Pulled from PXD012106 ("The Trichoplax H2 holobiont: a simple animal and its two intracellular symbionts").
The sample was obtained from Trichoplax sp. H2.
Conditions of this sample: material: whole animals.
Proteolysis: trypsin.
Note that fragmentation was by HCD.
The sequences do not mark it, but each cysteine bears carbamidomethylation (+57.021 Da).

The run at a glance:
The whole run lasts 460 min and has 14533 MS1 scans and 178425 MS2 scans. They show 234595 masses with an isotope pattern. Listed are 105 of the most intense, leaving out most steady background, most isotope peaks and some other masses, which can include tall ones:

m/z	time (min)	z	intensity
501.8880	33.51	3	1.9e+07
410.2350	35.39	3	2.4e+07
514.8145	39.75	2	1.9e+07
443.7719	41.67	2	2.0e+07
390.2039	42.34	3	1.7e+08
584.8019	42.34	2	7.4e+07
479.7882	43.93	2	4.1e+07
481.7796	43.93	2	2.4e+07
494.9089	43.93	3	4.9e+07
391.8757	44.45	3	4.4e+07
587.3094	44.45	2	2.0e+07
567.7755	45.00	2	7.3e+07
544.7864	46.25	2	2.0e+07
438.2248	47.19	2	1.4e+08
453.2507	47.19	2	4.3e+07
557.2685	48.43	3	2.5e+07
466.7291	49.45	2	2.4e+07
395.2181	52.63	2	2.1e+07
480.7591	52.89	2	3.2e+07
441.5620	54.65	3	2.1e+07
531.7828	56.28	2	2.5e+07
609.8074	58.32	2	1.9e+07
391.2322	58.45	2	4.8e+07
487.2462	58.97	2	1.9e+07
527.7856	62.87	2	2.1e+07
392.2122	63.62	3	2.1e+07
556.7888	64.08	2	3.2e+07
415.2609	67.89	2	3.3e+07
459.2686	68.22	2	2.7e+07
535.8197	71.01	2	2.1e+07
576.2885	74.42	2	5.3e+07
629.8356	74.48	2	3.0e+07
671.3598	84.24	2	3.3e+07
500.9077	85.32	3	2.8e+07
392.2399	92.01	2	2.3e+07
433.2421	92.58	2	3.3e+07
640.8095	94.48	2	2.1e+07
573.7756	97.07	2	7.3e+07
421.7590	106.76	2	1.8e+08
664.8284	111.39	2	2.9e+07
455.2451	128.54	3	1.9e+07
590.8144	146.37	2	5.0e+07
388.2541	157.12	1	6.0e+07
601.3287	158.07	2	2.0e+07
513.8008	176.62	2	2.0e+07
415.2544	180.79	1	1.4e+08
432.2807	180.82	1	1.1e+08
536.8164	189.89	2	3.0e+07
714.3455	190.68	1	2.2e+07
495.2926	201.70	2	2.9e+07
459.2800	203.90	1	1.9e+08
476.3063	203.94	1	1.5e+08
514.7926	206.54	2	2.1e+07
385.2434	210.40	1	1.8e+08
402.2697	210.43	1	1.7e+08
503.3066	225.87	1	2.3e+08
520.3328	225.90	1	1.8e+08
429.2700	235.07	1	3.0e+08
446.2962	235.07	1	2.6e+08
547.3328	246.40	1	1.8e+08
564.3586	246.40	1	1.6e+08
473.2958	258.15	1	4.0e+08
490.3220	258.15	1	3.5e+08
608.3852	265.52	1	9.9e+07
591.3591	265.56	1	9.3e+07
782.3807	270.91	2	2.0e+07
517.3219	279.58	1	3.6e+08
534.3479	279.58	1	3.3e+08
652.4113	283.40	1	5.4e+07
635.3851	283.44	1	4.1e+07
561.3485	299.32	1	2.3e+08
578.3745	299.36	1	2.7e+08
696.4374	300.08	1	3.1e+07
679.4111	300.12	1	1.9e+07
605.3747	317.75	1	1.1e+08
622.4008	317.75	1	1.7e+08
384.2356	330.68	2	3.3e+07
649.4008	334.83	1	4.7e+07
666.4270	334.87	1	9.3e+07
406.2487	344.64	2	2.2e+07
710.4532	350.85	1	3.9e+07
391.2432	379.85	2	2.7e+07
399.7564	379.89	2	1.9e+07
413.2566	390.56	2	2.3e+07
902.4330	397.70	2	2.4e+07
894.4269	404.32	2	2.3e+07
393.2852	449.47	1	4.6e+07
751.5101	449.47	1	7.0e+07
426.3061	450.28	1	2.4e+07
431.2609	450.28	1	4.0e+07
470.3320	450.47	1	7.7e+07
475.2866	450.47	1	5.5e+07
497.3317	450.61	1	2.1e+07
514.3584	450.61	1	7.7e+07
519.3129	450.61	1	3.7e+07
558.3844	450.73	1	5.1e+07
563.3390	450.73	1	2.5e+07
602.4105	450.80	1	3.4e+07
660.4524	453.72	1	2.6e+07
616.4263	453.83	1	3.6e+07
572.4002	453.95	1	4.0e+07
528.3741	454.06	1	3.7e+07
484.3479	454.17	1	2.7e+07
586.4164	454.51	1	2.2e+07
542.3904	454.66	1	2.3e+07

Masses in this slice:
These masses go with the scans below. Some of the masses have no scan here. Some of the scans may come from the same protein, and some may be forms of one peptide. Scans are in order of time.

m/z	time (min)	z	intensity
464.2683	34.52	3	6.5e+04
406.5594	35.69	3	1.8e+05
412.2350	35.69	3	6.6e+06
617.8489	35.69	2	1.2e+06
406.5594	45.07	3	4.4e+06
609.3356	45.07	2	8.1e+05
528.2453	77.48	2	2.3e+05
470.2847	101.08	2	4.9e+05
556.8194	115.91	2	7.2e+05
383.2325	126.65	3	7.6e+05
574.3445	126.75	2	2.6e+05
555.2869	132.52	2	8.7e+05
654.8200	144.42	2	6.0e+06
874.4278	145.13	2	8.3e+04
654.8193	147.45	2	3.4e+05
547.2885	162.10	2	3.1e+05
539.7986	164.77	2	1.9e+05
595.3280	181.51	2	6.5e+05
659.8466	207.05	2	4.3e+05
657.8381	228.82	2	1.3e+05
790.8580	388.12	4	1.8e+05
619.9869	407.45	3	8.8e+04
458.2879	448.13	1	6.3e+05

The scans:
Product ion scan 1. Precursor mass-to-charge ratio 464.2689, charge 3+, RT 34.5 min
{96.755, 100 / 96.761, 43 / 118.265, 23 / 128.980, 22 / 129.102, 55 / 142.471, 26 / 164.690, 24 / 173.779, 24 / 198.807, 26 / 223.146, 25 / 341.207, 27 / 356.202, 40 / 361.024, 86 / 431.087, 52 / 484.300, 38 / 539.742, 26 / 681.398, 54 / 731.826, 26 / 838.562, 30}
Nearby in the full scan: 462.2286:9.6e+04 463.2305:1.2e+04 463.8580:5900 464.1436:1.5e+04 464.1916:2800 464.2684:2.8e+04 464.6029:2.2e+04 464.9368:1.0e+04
Proposed peptides:
1. RQAKPEPPRPSK, 90%
Peak labels: y6 681.398, y6^2+ 341.207, b3 356.202, b4 484.300, y1-H2O 129.102

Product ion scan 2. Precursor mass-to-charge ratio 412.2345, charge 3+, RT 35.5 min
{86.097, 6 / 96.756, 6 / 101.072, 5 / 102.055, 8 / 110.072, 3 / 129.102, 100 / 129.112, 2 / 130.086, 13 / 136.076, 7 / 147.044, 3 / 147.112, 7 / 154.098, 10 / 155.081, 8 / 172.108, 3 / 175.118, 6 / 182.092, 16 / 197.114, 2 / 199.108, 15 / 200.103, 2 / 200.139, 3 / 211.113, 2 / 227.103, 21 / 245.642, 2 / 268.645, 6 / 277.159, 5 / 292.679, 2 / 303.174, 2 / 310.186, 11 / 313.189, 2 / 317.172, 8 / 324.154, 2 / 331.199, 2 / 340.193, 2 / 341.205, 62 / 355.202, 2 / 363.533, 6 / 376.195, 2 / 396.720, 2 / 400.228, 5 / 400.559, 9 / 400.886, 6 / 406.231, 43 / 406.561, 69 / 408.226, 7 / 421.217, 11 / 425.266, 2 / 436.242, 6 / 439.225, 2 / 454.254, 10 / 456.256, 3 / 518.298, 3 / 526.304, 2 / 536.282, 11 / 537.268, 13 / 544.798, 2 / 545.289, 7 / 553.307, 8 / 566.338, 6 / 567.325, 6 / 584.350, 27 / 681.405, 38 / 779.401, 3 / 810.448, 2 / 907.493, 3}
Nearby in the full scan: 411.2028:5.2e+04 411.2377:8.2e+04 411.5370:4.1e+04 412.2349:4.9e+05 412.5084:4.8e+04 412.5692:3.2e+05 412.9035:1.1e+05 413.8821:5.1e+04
Compared with scan 1, the neutral mass is about 156.10 Da lighter. The peaks in common include that scan's y6 and y6^2+. Moved by the same mass: that scan's b3 to 200.103 (b2 here).
Proposed peptides:
1. QAKPEPPRPSK, 99%
Peak labels: y1 147.112, y3 331.199, y5 584.350, y5^2+ 292.679, y6 681.405, y6^2+ 341.205, y7 810.448, y8 907.493, y8^2+ 454.254, y8^3+ 303.174, y9^2+ 518.298, b2 200.103, b10^2+ 544.798, y1-H2O 129.102, y1-NH3 130.086, y3-H2O 313.189, y5-H2O 566.338, y5-NH3 567.325, y7-H2O^2+ 396.720, b2-H2O 182.092, b3-H2O 310.186, b4-NH3 408.226, b5-H2O 536.282, b5-NH3 537.268, b5-H2O^2+ 268.645, b6-H2O^2+ 317.172, a1 101.072, a2 172.108, p-H2O^3+ 406.231, p-NH3^3+ 406.561, internal PE-CO 199.108, internal AK 200.139, internal PE 227.103, internal PEP 324.154, imm. E 102.055, imm. R 129.112

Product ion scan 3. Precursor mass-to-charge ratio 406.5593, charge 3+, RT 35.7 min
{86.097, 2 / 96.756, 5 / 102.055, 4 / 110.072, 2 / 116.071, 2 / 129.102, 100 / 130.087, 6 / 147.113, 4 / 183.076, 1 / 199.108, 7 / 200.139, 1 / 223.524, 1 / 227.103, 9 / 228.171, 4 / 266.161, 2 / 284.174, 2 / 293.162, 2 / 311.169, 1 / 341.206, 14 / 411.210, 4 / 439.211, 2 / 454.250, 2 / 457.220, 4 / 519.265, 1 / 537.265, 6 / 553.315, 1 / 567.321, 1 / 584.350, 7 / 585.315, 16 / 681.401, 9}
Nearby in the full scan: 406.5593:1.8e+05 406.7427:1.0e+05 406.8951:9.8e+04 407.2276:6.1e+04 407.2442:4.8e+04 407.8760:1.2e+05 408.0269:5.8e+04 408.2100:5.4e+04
Against scan 2, the neutral mass is about 17.03 Da lighter. The peaks in common include scan 2's y1, y5, y6, y6^2+ and y8^2+. Shifted by that mass: that scan's b2 to 183.076.
Proposed peptides:
1. (pyro)-QAKPEPPRPSK, 99%
Peak labels: y1 147.113, y5 584.350, y6 681.401, y6^2+ 341.206, y8^2+ 454.250, b2 183.076, b3 311.169, b5 537.265, y1-H2O 129.102, y1-NH3 130.087, y5-NH3 567.321, b3-H2O 293.162, imm. E 102.055

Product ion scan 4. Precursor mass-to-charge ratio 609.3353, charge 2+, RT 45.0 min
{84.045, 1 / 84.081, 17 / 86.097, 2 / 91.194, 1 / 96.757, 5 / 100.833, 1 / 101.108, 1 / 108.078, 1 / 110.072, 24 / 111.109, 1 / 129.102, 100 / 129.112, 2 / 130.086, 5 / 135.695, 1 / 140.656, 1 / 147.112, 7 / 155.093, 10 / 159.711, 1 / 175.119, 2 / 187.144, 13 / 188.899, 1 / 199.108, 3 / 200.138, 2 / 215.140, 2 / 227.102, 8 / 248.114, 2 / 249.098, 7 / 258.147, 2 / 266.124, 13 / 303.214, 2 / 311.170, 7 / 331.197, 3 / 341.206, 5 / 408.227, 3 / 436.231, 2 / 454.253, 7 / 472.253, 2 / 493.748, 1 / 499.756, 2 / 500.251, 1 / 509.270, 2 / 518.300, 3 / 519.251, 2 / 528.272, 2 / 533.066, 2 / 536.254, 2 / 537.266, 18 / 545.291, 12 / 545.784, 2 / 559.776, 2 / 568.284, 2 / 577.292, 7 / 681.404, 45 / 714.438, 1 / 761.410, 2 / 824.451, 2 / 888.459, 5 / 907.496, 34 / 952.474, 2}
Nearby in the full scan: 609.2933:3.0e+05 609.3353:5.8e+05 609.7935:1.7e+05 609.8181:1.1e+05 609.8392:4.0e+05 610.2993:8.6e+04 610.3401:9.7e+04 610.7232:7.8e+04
The same neutral mass as scan 3, at another charge, but 9 min later. Recurring here: scan 3's b3, b5, y1, y6, y6^2+ and y8^2+.
Proposed peptides:
1. (pyro)-QAKPEPPRPSK, 99%
Peak labels: y1 147.112, y3 331.197, y6 681.404, y6^2+ 341.206, y8 907.496, y8^2+ 454.253, y9^2+ 518.300, b3 311.170, b4 408.227, b5 537.266, y1-H2O 129.102, y1-NH3 130.086, b5-H2O 519.251, a1 84.045, a5 509.270, imm. K-NH3 84.081, imm. K 101.108, imm. R 129.112

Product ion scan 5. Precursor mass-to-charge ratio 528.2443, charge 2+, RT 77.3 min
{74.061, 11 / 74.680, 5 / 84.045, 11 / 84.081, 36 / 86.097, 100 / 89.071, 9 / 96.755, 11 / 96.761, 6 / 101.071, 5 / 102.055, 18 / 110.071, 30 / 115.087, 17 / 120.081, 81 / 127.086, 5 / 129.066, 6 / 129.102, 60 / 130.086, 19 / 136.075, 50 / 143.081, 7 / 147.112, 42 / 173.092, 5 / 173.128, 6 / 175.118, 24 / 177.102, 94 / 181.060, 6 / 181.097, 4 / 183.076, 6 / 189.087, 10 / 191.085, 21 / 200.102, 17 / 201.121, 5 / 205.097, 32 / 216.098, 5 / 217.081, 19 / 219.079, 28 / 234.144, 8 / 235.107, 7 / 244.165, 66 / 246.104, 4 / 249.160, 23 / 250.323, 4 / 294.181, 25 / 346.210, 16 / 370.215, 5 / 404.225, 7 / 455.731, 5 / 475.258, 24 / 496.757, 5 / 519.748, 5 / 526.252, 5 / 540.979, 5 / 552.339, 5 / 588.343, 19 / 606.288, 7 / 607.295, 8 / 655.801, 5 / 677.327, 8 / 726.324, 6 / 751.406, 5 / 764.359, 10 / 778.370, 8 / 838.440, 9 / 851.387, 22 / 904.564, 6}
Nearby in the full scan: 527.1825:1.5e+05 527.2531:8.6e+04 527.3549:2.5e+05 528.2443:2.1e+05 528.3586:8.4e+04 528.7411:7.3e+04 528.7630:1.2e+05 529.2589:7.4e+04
Proposed peptides:
1. GFSSAMEAGAK, 99%
Peak labels: y1 147.112, y4 346.210, y6 606.288, y7 677.327, y8 764.359, y9 851.387, b2 205.097, y1-H2O 129.102, y1-NH3 130.086, y2-NH3 201.121, a2 177.102, internal AGA 200.102, imm. E-H2O 84.045, imm. K-NH3 84.081, imm. E 102.055, imm. F 120.081

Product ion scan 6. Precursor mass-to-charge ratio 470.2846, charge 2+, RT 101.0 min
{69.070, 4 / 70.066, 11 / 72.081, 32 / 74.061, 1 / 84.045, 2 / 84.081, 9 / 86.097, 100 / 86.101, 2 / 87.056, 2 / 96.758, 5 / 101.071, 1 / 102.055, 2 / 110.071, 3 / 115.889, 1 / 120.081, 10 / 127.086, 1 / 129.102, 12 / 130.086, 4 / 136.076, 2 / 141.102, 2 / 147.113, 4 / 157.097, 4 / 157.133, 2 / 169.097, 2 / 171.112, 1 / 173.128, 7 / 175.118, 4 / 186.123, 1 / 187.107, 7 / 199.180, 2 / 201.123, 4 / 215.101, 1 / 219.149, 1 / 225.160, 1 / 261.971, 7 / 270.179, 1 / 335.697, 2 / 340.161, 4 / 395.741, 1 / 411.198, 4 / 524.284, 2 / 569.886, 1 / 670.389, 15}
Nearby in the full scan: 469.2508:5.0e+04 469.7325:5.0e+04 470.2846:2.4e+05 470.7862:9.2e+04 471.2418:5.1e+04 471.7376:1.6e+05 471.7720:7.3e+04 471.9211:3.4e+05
Proposed peptides: none found

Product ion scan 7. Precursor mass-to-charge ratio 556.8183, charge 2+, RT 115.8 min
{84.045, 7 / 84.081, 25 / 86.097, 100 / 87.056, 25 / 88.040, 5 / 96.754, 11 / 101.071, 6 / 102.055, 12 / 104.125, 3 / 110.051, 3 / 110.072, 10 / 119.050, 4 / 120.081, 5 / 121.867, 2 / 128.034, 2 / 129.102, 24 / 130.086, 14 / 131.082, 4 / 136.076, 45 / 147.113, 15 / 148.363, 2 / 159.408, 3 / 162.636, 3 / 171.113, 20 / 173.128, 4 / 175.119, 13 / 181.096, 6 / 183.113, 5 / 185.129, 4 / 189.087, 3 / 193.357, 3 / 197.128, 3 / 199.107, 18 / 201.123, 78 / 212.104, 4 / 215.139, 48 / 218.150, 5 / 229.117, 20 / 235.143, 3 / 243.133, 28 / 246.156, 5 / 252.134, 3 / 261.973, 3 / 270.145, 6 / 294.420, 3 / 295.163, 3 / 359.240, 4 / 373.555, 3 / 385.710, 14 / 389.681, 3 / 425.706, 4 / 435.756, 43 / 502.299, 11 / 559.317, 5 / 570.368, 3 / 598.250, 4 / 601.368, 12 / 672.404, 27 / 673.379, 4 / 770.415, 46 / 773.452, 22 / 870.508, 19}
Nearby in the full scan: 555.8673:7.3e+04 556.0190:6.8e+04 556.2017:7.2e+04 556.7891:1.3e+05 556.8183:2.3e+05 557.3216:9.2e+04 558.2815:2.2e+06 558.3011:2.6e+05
Proposed peptides:
1. IEPTAVANVAK, 99%
Peak labels: y1 147.113, y2 218.150, y5 502.299, y6 601.368, y7 672.404, y8 773.452, y9 870.508, y9^2+ 435.756, b2 243.133, y1-H2O 129.102, y1-NH3 130.086, y2-NH3 201.123, a2 215.139, internal AV 171.113, internal PT-H2O 181.096, internal PT 199.107, internal PTA-H2O 252.134, internal PTA 270.145, imm. E-H2O 84.045, imm. K-NH3 84.081, imm. L/I 86.097, imm. N 87.056, imm. E 102.055

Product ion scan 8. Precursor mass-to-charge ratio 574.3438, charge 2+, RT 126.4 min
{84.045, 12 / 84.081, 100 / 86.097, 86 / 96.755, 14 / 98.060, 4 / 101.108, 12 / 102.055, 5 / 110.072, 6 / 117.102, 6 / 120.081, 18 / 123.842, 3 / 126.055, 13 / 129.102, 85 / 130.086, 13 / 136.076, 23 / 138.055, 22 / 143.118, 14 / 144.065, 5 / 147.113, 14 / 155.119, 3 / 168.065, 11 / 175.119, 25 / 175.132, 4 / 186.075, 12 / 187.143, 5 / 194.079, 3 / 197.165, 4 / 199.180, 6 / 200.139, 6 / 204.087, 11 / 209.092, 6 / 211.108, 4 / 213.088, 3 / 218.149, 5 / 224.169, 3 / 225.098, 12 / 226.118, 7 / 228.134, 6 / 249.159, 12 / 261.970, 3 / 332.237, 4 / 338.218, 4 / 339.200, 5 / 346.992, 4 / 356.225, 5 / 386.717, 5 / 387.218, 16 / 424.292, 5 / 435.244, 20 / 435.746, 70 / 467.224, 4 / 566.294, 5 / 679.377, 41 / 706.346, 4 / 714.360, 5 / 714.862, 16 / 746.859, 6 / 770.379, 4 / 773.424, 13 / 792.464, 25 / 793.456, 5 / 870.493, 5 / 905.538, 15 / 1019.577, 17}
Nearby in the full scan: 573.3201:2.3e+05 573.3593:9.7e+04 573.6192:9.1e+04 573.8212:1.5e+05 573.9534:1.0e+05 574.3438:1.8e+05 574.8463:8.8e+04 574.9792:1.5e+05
Proposed peptides:
1. KNLILVYER, 99%
Peak labels: y1 175.119, y3 467.224, y4 566.294, y5 679.377, y6 792.464, y7 905.538, y8 1019.577, b3 356.225, b2-NH3 226.118, b3-H2O 338.218, b3-NH3 339.200, b6-H2O^2+ 332.237, a1 101.108, imm. E-H2O 84.045, imm. K-NH3 84.081, imm. L/I 86.097, imm. E 102.055, imm. Y 136.076

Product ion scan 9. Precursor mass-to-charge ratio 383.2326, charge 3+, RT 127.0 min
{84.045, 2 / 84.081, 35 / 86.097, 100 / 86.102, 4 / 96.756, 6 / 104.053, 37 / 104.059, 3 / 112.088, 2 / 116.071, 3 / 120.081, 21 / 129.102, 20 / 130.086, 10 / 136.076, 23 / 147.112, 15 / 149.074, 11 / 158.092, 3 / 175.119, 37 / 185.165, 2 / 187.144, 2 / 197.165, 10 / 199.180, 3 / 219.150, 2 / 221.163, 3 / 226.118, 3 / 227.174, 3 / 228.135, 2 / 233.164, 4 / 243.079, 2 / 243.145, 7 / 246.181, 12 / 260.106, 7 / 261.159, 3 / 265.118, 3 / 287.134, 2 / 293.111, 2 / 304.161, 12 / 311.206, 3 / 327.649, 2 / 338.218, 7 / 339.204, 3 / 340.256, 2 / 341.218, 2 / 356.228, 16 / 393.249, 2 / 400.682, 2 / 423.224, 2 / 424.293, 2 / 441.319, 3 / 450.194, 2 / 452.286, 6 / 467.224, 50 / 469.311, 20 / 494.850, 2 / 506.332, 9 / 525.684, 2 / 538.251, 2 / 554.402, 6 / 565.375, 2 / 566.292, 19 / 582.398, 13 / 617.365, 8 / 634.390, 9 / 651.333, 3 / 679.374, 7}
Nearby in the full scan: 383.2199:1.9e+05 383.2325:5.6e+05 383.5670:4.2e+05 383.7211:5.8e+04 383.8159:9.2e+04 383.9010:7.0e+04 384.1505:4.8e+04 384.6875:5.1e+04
Same neutral mass as scan 8, at another charge. Shared peaks include scan 8's b3, y1, y3, y4 and y5.
Proposed peptides:
1. KNLILVYER, 99%
Peak labels: y1 175.119, y2 304.161, y3 467.224, y4 566.292, y5 679.374, b2 243.145, b3 356.228, b4 469.311, b5 582.398, y1-NH3 158.092, y2-NH3 287.134, y3-NH3 450.194, b2-NH3 226.118, b3-H2O 338.218, b3-NH3 339.204, b4-NH3 452.286, b5-NH3 565.375, a4 441.319, a5 554.402, internal LI-CO 199.180, internal LI 227.174, internal NL 228.135, internal YE-CO 265.118, internal YE 293.111, internal NLI 341.218, imm. E-H2O 84.045, imm. K-NH3 84.081, imm. L/I 86.097, imm. R-NH3 112.088, imm. Y 136.076

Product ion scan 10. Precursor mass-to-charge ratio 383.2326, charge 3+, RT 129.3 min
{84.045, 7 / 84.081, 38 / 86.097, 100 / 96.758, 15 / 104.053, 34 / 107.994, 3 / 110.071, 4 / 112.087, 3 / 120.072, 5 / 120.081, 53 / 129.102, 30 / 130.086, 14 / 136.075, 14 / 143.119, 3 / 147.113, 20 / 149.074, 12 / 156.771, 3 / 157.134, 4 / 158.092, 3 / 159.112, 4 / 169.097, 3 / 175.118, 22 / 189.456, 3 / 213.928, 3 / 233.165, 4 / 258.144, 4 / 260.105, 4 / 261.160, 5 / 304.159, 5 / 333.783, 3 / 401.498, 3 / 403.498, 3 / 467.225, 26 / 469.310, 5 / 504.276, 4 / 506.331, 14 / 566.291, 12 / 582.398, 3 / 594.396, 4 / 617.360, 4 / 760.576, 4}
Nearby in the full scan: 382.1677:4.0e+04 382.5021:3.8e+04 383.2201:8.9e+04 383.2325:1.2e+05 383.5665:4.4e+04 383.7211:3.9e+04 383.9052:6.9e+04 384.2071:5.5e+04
The same precursor as scan 9, but 2 min later. The peaks in common include scan 9's b4, b5, y1, y2, y3 and y4.
Proposed peptides:
1. KNLILVYER, 99%
Peak labels: y1 175.118, y2 304.159, y3 467.225, y4 566.291, b4 469.310, b5 582.398, y1-NH3 158.092, imm. E-H2O 84.045, imm. K-NH3 84.081, imm. L/I 86.097, imm. R-NH3 112.087, imm. Y 136.075

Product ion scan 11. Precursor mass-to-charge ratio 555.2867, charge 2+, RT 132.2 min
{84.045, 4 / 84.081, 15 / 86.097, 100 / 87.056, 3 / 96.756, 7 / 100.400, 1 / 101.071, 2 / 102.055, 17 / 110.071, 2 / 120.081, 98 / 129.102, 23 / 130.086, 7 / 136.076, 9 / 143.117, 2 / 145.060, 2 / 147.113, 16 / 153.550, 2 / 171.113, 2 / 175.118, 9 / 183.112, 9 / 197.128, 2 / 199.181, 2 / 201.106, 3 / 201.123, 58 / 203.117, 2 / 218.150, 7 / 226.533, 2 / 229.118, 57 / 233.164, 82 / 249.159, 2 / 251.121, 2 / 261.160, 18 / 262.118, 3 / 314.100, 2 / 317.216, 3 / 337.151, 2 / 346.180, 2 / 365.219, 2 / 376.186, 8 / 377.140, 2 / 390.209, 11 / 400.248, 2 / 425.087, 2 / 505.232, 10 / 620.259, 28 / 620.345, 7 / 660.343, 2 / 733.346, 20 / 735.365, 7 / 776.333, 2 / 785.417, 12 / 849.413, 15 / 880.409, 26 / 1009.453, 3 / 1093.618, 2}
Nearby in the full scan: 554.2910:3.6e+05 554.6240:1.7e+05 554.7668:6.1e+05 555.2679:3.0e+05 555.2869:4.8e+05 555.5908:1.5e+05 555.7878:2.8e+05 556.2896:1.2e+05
Proposed peptides:
1. LFNDGVM(ox)VAK, 99%
Peak labels: y1 147.113, y2 218.150, y3 317.216, y6 620.345, y7 735.365, y8 849.413, b2 261.160, y1-H2O 129.102, y1-NH3 130.086, y2-NH3 201.123, y8-CH4SO 785.417, b7-NH3 776.333, a2 233.164, internal VA-CO 143.117, internal VA 171.113, internal FN 262.118, internal VM(ox)V 346.180, imm. K-NH3 84.081, imm. L/I 86.097, imm. N 87.056, imm. F 120.081

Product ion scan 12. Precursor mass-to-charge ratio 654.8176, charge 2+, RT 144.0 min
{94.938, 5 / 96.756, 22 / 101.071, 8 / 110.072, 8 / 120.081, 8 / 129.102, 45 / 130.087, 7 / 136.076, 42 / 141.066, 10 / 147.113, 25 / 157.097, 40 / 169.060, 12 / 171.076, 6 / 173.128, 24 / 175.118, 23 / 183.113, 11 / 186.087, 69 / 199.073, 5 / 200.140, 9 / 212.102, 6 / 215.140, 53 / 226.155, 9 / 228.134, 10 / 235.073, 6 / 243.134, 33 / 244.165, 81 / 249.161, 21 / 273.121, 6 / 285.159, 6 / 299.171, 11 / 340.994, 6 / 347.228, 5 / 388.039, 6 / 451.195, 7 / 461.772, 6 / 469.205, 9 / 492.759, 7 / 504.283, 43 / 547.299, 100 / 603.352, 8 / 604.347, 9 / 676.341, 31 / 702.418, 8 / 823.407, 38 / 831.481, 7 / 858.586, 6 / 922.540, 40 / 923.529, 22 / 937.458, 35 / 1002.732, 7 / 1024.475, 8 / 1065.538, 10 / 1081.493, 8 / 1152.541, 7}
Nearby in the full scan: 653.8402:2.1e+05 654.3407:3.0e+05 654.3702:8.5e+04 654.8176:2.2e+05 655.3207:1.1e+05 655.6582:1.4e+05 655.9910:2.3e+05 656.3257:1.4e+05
Proposed peptides:
1. VGAGSNFEPQFR, 99%
Peak labels: y1 175.118, y4 547.299, y5 676.341, y6 823.407, y7 937.458, y8 1024.475, y9 1081.493, y10 1152.541, b2 157.097, b3 228.134, b4 285.159, b6-NH3 469.205, a2 129.102, a3 200.140, internal GAG 186.087, internal GAGS 273.121, imm. Q 101.071, imm. F 120.081

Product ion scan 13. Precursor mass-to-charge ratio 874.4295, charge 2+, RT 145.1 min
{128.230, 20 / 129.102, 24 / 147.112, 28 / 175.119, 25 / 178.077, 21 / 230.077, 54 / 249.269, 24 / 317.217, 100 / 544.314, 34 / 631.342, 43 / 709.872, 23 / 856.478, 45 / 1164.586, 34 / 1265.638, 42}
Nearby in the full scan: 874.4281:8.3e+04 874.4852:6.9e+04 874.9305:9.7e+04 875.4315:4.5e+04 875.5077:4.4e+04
Proposed peptides:
1. NDGPVTYQLESPQTAK, 90%
Peak labels: y1 147.112, y5 544.314, y6 631.342, y10 1164.586, y11 1265.638, b2 230.077, y1-H2O 129.102

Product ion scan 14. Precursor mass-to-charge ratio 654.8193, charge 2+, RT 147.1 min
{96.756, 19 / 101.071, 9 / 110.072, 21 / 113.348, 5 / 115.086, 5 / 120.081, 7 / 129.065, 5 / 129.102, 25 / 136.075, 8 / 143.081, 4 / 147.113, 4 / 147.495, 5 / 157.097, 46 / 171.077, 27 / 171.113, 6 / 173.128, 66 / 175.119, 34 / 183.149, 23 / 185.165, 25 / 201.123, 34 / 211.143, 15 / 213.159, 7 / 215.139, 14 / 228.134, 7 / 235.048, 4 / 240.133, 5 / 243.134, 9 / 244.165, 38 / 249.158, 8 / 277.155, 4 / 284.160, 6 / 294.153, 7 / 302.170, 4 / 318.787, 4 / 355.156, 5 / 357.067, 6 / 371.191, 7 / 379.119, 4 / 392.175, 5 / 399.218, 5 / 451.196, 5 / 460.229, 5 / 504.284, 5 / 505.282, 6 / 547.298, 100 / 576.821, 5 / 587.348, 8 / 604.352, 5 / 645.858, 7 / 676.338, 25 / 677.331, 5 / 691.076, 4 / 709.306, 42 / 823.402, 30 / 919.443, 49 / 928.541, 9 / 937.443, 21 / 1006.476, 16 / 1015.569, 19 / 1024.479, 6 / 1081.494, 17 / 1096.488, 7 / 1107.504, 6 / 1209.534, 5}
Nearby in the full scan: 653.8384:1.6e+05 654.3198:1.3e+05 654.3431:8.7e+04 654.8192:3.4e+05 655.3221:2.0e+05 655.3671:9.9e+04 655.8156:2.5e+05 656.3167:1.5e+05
Same precursor as scan 12, but 3 min later. Recurring here: that scan's b3, y1, y4, y5, y6, y7, y8 and y9.
Proposed peptides:
1. VGAGSNFEPQFR, 99%
Peak labels: y1 175.119, y4 547.298, y5 676.338, y6 823.402, y7 937.443, y8 1024.479, y9 1081.494, b2 157.097, b3 228.134, y7-H2O 919.443, y7-H2O^2+ 460.229, y8-H2O 1006.476, a2 129.102, internal GA 129.065, imm. Q 101.071, imm. F 120.081

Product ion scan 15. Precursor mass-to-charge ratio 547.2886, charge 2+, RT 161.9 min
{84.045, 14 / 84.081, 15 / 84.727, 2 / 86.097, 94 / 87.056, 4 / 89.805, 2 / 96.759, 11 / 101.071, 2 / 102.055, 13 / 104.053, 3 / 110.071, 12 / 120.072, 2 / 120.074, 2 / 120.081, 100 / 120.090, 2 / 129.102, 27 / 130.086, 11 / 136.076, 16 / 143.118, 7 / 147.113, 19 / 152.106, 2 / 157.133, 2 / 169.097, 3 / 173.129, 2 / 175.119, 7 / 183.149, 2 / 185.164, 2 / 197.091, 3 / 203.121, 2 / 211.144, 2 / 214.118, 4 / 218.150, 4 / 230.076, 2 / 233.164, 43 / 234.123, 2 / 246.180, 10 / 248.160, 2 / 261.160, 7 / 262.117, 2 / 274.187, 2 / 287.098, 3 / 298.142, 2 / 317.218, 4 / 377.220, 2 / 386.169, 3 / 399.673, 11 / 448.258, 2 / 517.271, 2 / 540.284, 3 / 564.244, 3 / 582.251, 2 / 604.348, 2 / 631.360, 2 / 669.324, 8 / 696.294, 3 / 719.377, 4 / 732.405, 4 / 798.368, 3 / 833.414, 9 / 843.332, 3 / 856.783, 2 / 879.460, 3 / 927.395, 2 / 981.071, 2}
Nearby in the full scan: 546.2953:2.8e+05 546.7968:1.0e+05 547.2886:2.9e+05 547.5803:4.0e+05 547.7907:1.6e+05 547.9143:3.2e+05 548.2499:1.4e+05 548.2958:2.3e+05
Against scan 11, the neutral mass is about 16.00 Da lighter. Recurring here: that scan's b2, y1, y2 and y3. Moved by the same mass: scan 11's y6 to 604.348, y7 to 719.377, y8 to 833.414.
Proposed peptides:
1. LFNDGVMVAK, 99%
Peak labels: y1 147.113, y2 218.150, y3 317.218, y4 448.258, y6 604.348, y7 719.377, y8 833.414, b2 261.160, y1-H2O 129.102, y1-NH3 130.086, a2 233.164, internal ND 230.076, internal FN-CO 234.123, internal FN 262.117, internal NDG 287.098, internal NDGV 386.169, imm. K-NH3 84.081, imm. L/I 86.097, imm. N 87.056, imm. M 104.053, imm. F 120.081

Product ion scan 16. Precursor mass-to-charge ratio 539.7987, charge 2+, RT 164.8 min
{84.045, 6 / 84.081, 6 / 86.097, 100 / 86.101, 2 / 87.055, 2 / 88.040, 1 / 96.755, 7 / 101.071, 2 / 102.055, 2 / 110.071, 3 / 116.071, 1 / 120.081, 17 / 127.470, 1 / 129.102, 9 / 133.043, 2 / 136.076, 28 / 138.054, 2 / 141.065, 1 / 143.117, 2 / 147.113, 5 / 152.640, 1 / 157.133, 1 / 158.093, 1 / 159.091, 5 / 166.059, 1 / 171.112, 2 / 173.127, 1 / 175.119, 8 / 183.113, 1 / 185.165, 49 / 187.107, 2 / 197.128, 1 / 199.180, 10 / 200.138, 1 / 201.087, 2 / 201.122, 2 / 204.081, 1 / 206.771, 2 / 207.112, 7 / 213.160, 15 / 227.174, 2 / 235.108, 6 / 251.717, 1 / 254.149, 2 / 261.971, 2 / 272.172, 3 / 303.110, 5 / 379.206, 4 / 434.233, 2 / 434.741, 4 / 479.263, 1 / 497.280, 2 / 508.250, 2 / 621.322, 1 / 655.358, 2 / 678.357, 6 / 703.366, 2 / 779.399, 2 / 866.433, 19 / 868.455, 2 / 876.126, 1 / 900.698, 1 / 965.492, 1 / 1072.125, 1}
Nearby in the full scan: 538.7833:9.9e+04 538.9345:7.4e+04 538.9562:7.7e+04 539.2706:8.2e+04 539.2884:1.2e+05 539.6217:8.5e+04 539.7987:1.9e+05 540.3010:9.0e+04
Proposed peptides:
1. LVSTGLEFGR, 99%
Peak labels: y1 175.119, y3 379.206, y4 508.250, y6 678.357, y7 779.399, y8 866.433, y9 965.492, b2 213.160, y1-NH3 158.093, a2 185.165, internal GL-CO 143.117, internal GL 171.112, internal VS 187.107, imm. E-H2O 84.045, imm. L/I 86.097, imm. E 102.055, imm. F 120.081

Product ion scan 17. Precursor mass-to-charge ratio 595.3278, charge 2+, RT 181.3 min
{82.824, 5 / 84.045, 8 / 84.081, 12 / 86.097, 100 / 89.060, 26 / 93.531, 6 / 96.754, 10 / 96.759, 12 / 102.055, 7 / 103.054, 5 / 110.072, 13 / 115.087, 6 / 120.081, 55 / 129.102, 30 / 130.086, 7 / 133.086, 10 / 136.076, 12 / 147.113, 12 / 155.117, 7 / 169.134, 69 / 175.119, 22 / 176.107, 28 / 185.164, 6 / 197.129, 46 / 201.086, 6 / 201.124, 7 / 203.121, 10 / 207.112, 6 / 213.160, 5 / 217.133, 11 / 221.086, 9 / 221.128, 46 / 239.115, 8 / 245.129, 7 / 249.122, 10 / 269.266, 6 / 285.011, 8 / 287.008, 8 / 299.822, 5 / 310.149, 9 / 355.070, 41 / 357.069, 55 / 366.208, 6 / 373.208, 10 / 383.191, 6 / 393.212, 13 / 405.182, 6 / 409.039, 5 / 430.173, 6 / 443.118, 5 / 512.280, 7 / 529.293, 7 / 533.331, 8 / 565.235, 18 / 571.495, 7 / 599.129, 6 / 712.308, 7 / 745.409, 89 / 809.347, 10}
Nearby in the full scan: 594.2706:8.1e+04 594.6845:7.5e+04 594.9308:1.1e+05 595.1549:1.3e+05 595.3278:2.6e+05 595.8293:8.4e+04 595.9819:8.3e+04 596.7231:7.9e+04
Proposed peptides: unassigned

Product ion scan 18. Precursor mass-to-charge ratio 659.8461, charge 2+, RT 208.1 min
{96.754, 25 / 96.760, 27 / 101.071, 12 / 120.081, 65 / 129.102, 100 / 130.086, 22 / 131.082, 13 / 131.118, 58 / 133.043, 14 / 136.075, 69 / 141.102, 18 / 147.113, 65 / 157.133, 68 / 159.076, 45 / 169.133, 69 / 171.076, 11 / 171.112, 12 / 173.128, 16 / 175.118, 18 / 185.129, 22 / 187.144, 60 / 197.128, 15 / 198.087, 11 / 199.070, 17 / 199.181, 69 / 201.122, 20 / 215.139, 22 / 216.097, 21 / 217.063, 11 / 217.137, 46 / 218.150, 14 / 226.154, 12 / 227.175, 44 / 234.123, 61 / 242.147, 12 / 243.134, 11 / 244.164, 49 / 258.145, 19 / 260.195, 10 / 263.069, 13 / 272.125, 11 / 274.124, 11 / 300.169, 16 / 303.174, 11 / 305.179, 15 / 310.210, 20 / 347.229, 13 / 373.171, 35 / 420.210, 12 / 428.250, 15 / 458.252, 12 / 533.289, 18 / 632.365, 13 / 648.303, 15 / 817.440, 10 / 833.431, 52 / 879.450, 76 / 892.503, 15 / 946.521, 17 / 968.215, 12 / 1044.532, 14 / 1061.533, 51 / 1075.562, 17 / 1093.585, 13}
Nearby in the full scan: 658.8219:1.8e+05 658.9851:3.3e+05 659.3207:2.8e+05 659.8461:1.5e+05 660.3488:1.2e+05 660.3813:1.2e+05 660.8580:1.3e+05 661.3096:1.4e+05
Proposed peptides:
1. TGVDLNSVIDSAK, 99%
Peak labels: y1 147.113, y2 218.150, y3 305.179, y4 420.210, y5 533.289, y6 632.365, y8 833.431, y9 946.521, y10 1061.533, b2 159.076, b3 258.145, b4 373.171, y1-H2O 129.102, y1-NH3 130.086, y2-NH3 201.122, y10-NH3 1044.532, a2 131.082, internal GVD 272.125

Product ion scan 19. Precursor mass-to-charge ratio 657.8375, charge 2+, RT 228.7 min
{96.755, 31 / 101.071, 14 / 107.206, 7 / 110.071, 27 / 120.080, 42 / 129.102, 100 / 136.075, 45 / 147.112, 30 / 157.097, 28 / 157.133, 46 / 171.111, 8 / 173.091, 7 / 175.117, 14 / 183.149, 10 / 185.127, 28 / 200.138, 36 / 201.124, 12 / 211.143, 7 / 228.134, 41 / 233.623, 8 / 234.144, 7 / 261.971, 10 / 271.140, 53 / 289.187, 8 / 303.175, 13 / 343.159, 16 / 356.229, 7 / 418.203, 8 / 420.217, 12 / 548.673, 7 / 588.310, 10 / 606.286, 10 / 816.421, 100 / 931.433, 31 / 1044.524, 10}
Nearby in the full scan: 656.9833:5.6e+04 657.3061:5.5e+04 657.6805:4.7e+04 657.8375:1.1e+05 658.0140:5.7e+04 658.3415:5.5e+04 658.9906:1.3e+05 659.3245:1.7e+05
Proposed peptides:
1. GVNLDPIGEWSK, 99%
Peak labels: y1 147.112, y2 234.144, y5 606.286, y7 816.421, y9 1044.524, b2 157.097, b3 271.140, a2 129.102, internal IG 171.111, internal PI-CO 183.149, internal NL-CO 200.138, internal PI 211.143, internal NL 228.134, internal NLD 343.159

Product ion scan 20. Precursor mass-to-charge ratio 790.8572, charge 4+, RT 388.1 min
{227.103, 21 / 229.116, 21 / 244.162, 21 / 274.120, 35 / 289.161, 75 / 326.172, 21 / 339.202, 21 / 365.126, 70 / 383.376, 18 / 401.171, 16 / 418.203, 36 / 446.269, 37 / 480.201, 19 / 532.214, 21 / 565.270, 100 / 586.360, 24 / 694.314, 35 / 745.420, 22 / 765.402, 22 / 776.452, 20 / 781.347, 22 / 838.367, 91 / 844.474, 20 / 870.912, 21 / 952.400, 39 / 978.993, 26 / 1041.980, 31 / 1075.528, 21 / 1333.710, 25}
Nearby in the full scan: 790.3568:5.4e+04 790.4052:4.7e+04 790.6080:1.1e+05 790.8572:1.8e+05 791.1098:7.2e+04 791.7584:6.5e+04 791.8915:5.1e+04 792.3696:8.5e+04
Proposed peptides: none found

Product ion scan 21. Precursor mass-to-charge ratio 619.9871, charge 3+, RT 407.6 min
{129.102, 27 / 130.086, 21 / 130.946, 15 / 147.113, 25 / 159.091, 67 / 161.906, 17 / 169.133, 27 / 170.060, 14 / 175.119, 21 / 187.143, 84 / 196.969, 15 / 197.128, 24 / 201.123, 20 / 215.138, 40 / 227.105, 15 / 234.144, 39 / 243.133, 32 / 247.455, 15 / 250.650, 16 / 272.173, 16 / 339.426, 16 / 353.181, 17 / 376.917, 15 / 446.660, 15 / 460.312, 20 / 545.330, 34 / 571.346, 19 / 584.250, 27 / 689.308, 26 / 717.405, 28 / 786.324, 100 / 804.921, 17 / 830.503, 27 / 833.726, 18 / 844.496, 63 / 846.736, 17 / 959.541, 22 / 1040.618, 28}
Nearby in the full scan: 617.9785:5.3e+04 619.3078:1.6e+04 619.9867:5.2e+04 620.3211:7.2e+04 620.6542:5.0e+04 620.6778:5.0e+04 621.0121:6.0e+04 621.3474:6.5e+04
Proposed peptides:
1. HMVDTMALEIEQLLSK, 99%
Peak labels: y1 147.113, y2 234.144, y4 460.312, y6 717.405, y7 830.503, y8 959.541, b5 584.250, b7 786.324, y1-H2O 129.102, y1-NH3 130.086, y5-NH3 571.346

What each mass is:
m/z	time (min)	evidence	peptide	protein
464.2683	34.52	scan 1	RQAKPEPPRPSK	Plectin/eS10 N-terminal domain-containing protein (B3S5Q3)
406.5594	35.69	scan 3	(pyro)-QAKPEPPRPSK	Plectin/eS10 N-terminal domain-containing protein (B3S5Q3)
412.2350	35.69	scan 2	QAKPEPPRPSK	Plectin/eS10 N-terminal domain-containing protein (B3S5Q3)
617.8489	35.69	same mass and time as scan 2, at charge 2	QAKPEPPRPSK	Plectin/eS10 N-terminal domain-containing protein (B3S5Q3)
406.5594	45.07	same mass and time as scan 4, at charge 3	(pyro)-QAKPEPPRPSK	Plectin/eS10 N-terminal domain-containing protein (B3S5Q3)
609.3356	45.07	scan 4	(pyro)-QAKPEPPRPSK	Plectin/eS10 N-terminal domain-containing protein (B3S5Q3)
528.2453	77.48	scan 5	GFSSAMEAGAK	hydroxymethylglutaryl-CoA lyase (B3SAA4)
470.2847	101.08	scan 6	unassigned	-
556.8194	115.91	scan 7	IEPTAVANVAK	hydroxymethylglutaryl-CoA lyase (B3SAA4)
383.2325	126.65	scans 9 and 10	KNLILVYER	Plectin/eS10 N-terminal domain-containing protein (B3S5Q3)
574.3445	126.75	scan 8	KNLILVYER	Plectin/eS10 N-terminal domain-containing protein (B3S5Q3)
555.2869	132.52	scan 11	LFNDGVM(ox)VAK	Plectin/eS10 N-terminal domain-containing protein (B3S5Q3)
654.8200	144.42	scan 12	VGAGSNFEPQFR	Plectin/eS10 N-terminal domain-containing protein (B3S5Q3)
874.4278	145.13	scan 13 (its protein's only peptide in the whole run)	NDGPVTYQLESPQTAK	D-aminoacyl-tRNA deacylase (B3RKW5) (rests on one peptide)
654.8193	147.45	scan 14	VGAGSNFEPQFR	Plectin/eS10 N-terminal domain-containing protein (B3S5Q3)
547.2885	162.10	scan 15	LFNDGVMVAK	Plectin/eS10 N-terminal domain-containing protein (B3S5Q3)
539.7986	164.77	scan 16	LVSTGLEFGR	SAM-dependent MTase RsmB/NOP-type domain-containing protein (B3RZP1)
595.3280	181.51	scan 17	unassigned	-
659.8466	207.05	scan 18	TGVDLNSVIDSAK	hydroxymethylglutaryl-CoA lyase (B3SAA4)
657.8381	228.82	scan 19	GVNLDPIGEWSK	SAM-dependent MTase RsmB/NOP-type domain-containing protein (B3RZP1)
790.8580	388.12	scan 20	unassigned	-
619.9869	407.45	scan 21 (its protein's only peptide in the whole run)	HMVDTMALEIEQLLSK	Golgi SNAP receptor complex member 1 (B3S558) (rests on one peptide)
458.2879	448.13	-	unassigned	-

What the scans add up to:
- Scans 1, 2, 3, 4, 8, 9, 10, 11, 12, 14 and 15: 5 peptides of Plectin/eS10 N-terminal domain-containing protein (TRIADDRAFT_36386, B3S5Q3, Trichoplax adhaerens). These scans cover residues 6-24, 94-105 and 135-146 of its 161 residues.
- Scans 5, 7 and 18: 3 peptides of hydroxymethylglutaryl-CoA lyase (TRIADDRAFT_61193, B3SAA4, Trichoplax adhaerens). These scans cover residues 84-94, 152-162 and 264-276 of its 297 residues.
- Scans 16 and 19: 2 peptides of SAM-dependent MTase RsmB/NOP-type domain-containing protein (TRIADDRAFT_26585, B3RZP1, Trichoplax adhaerens). These scans cover residues 109-120 and 316-325 of its 389 residues.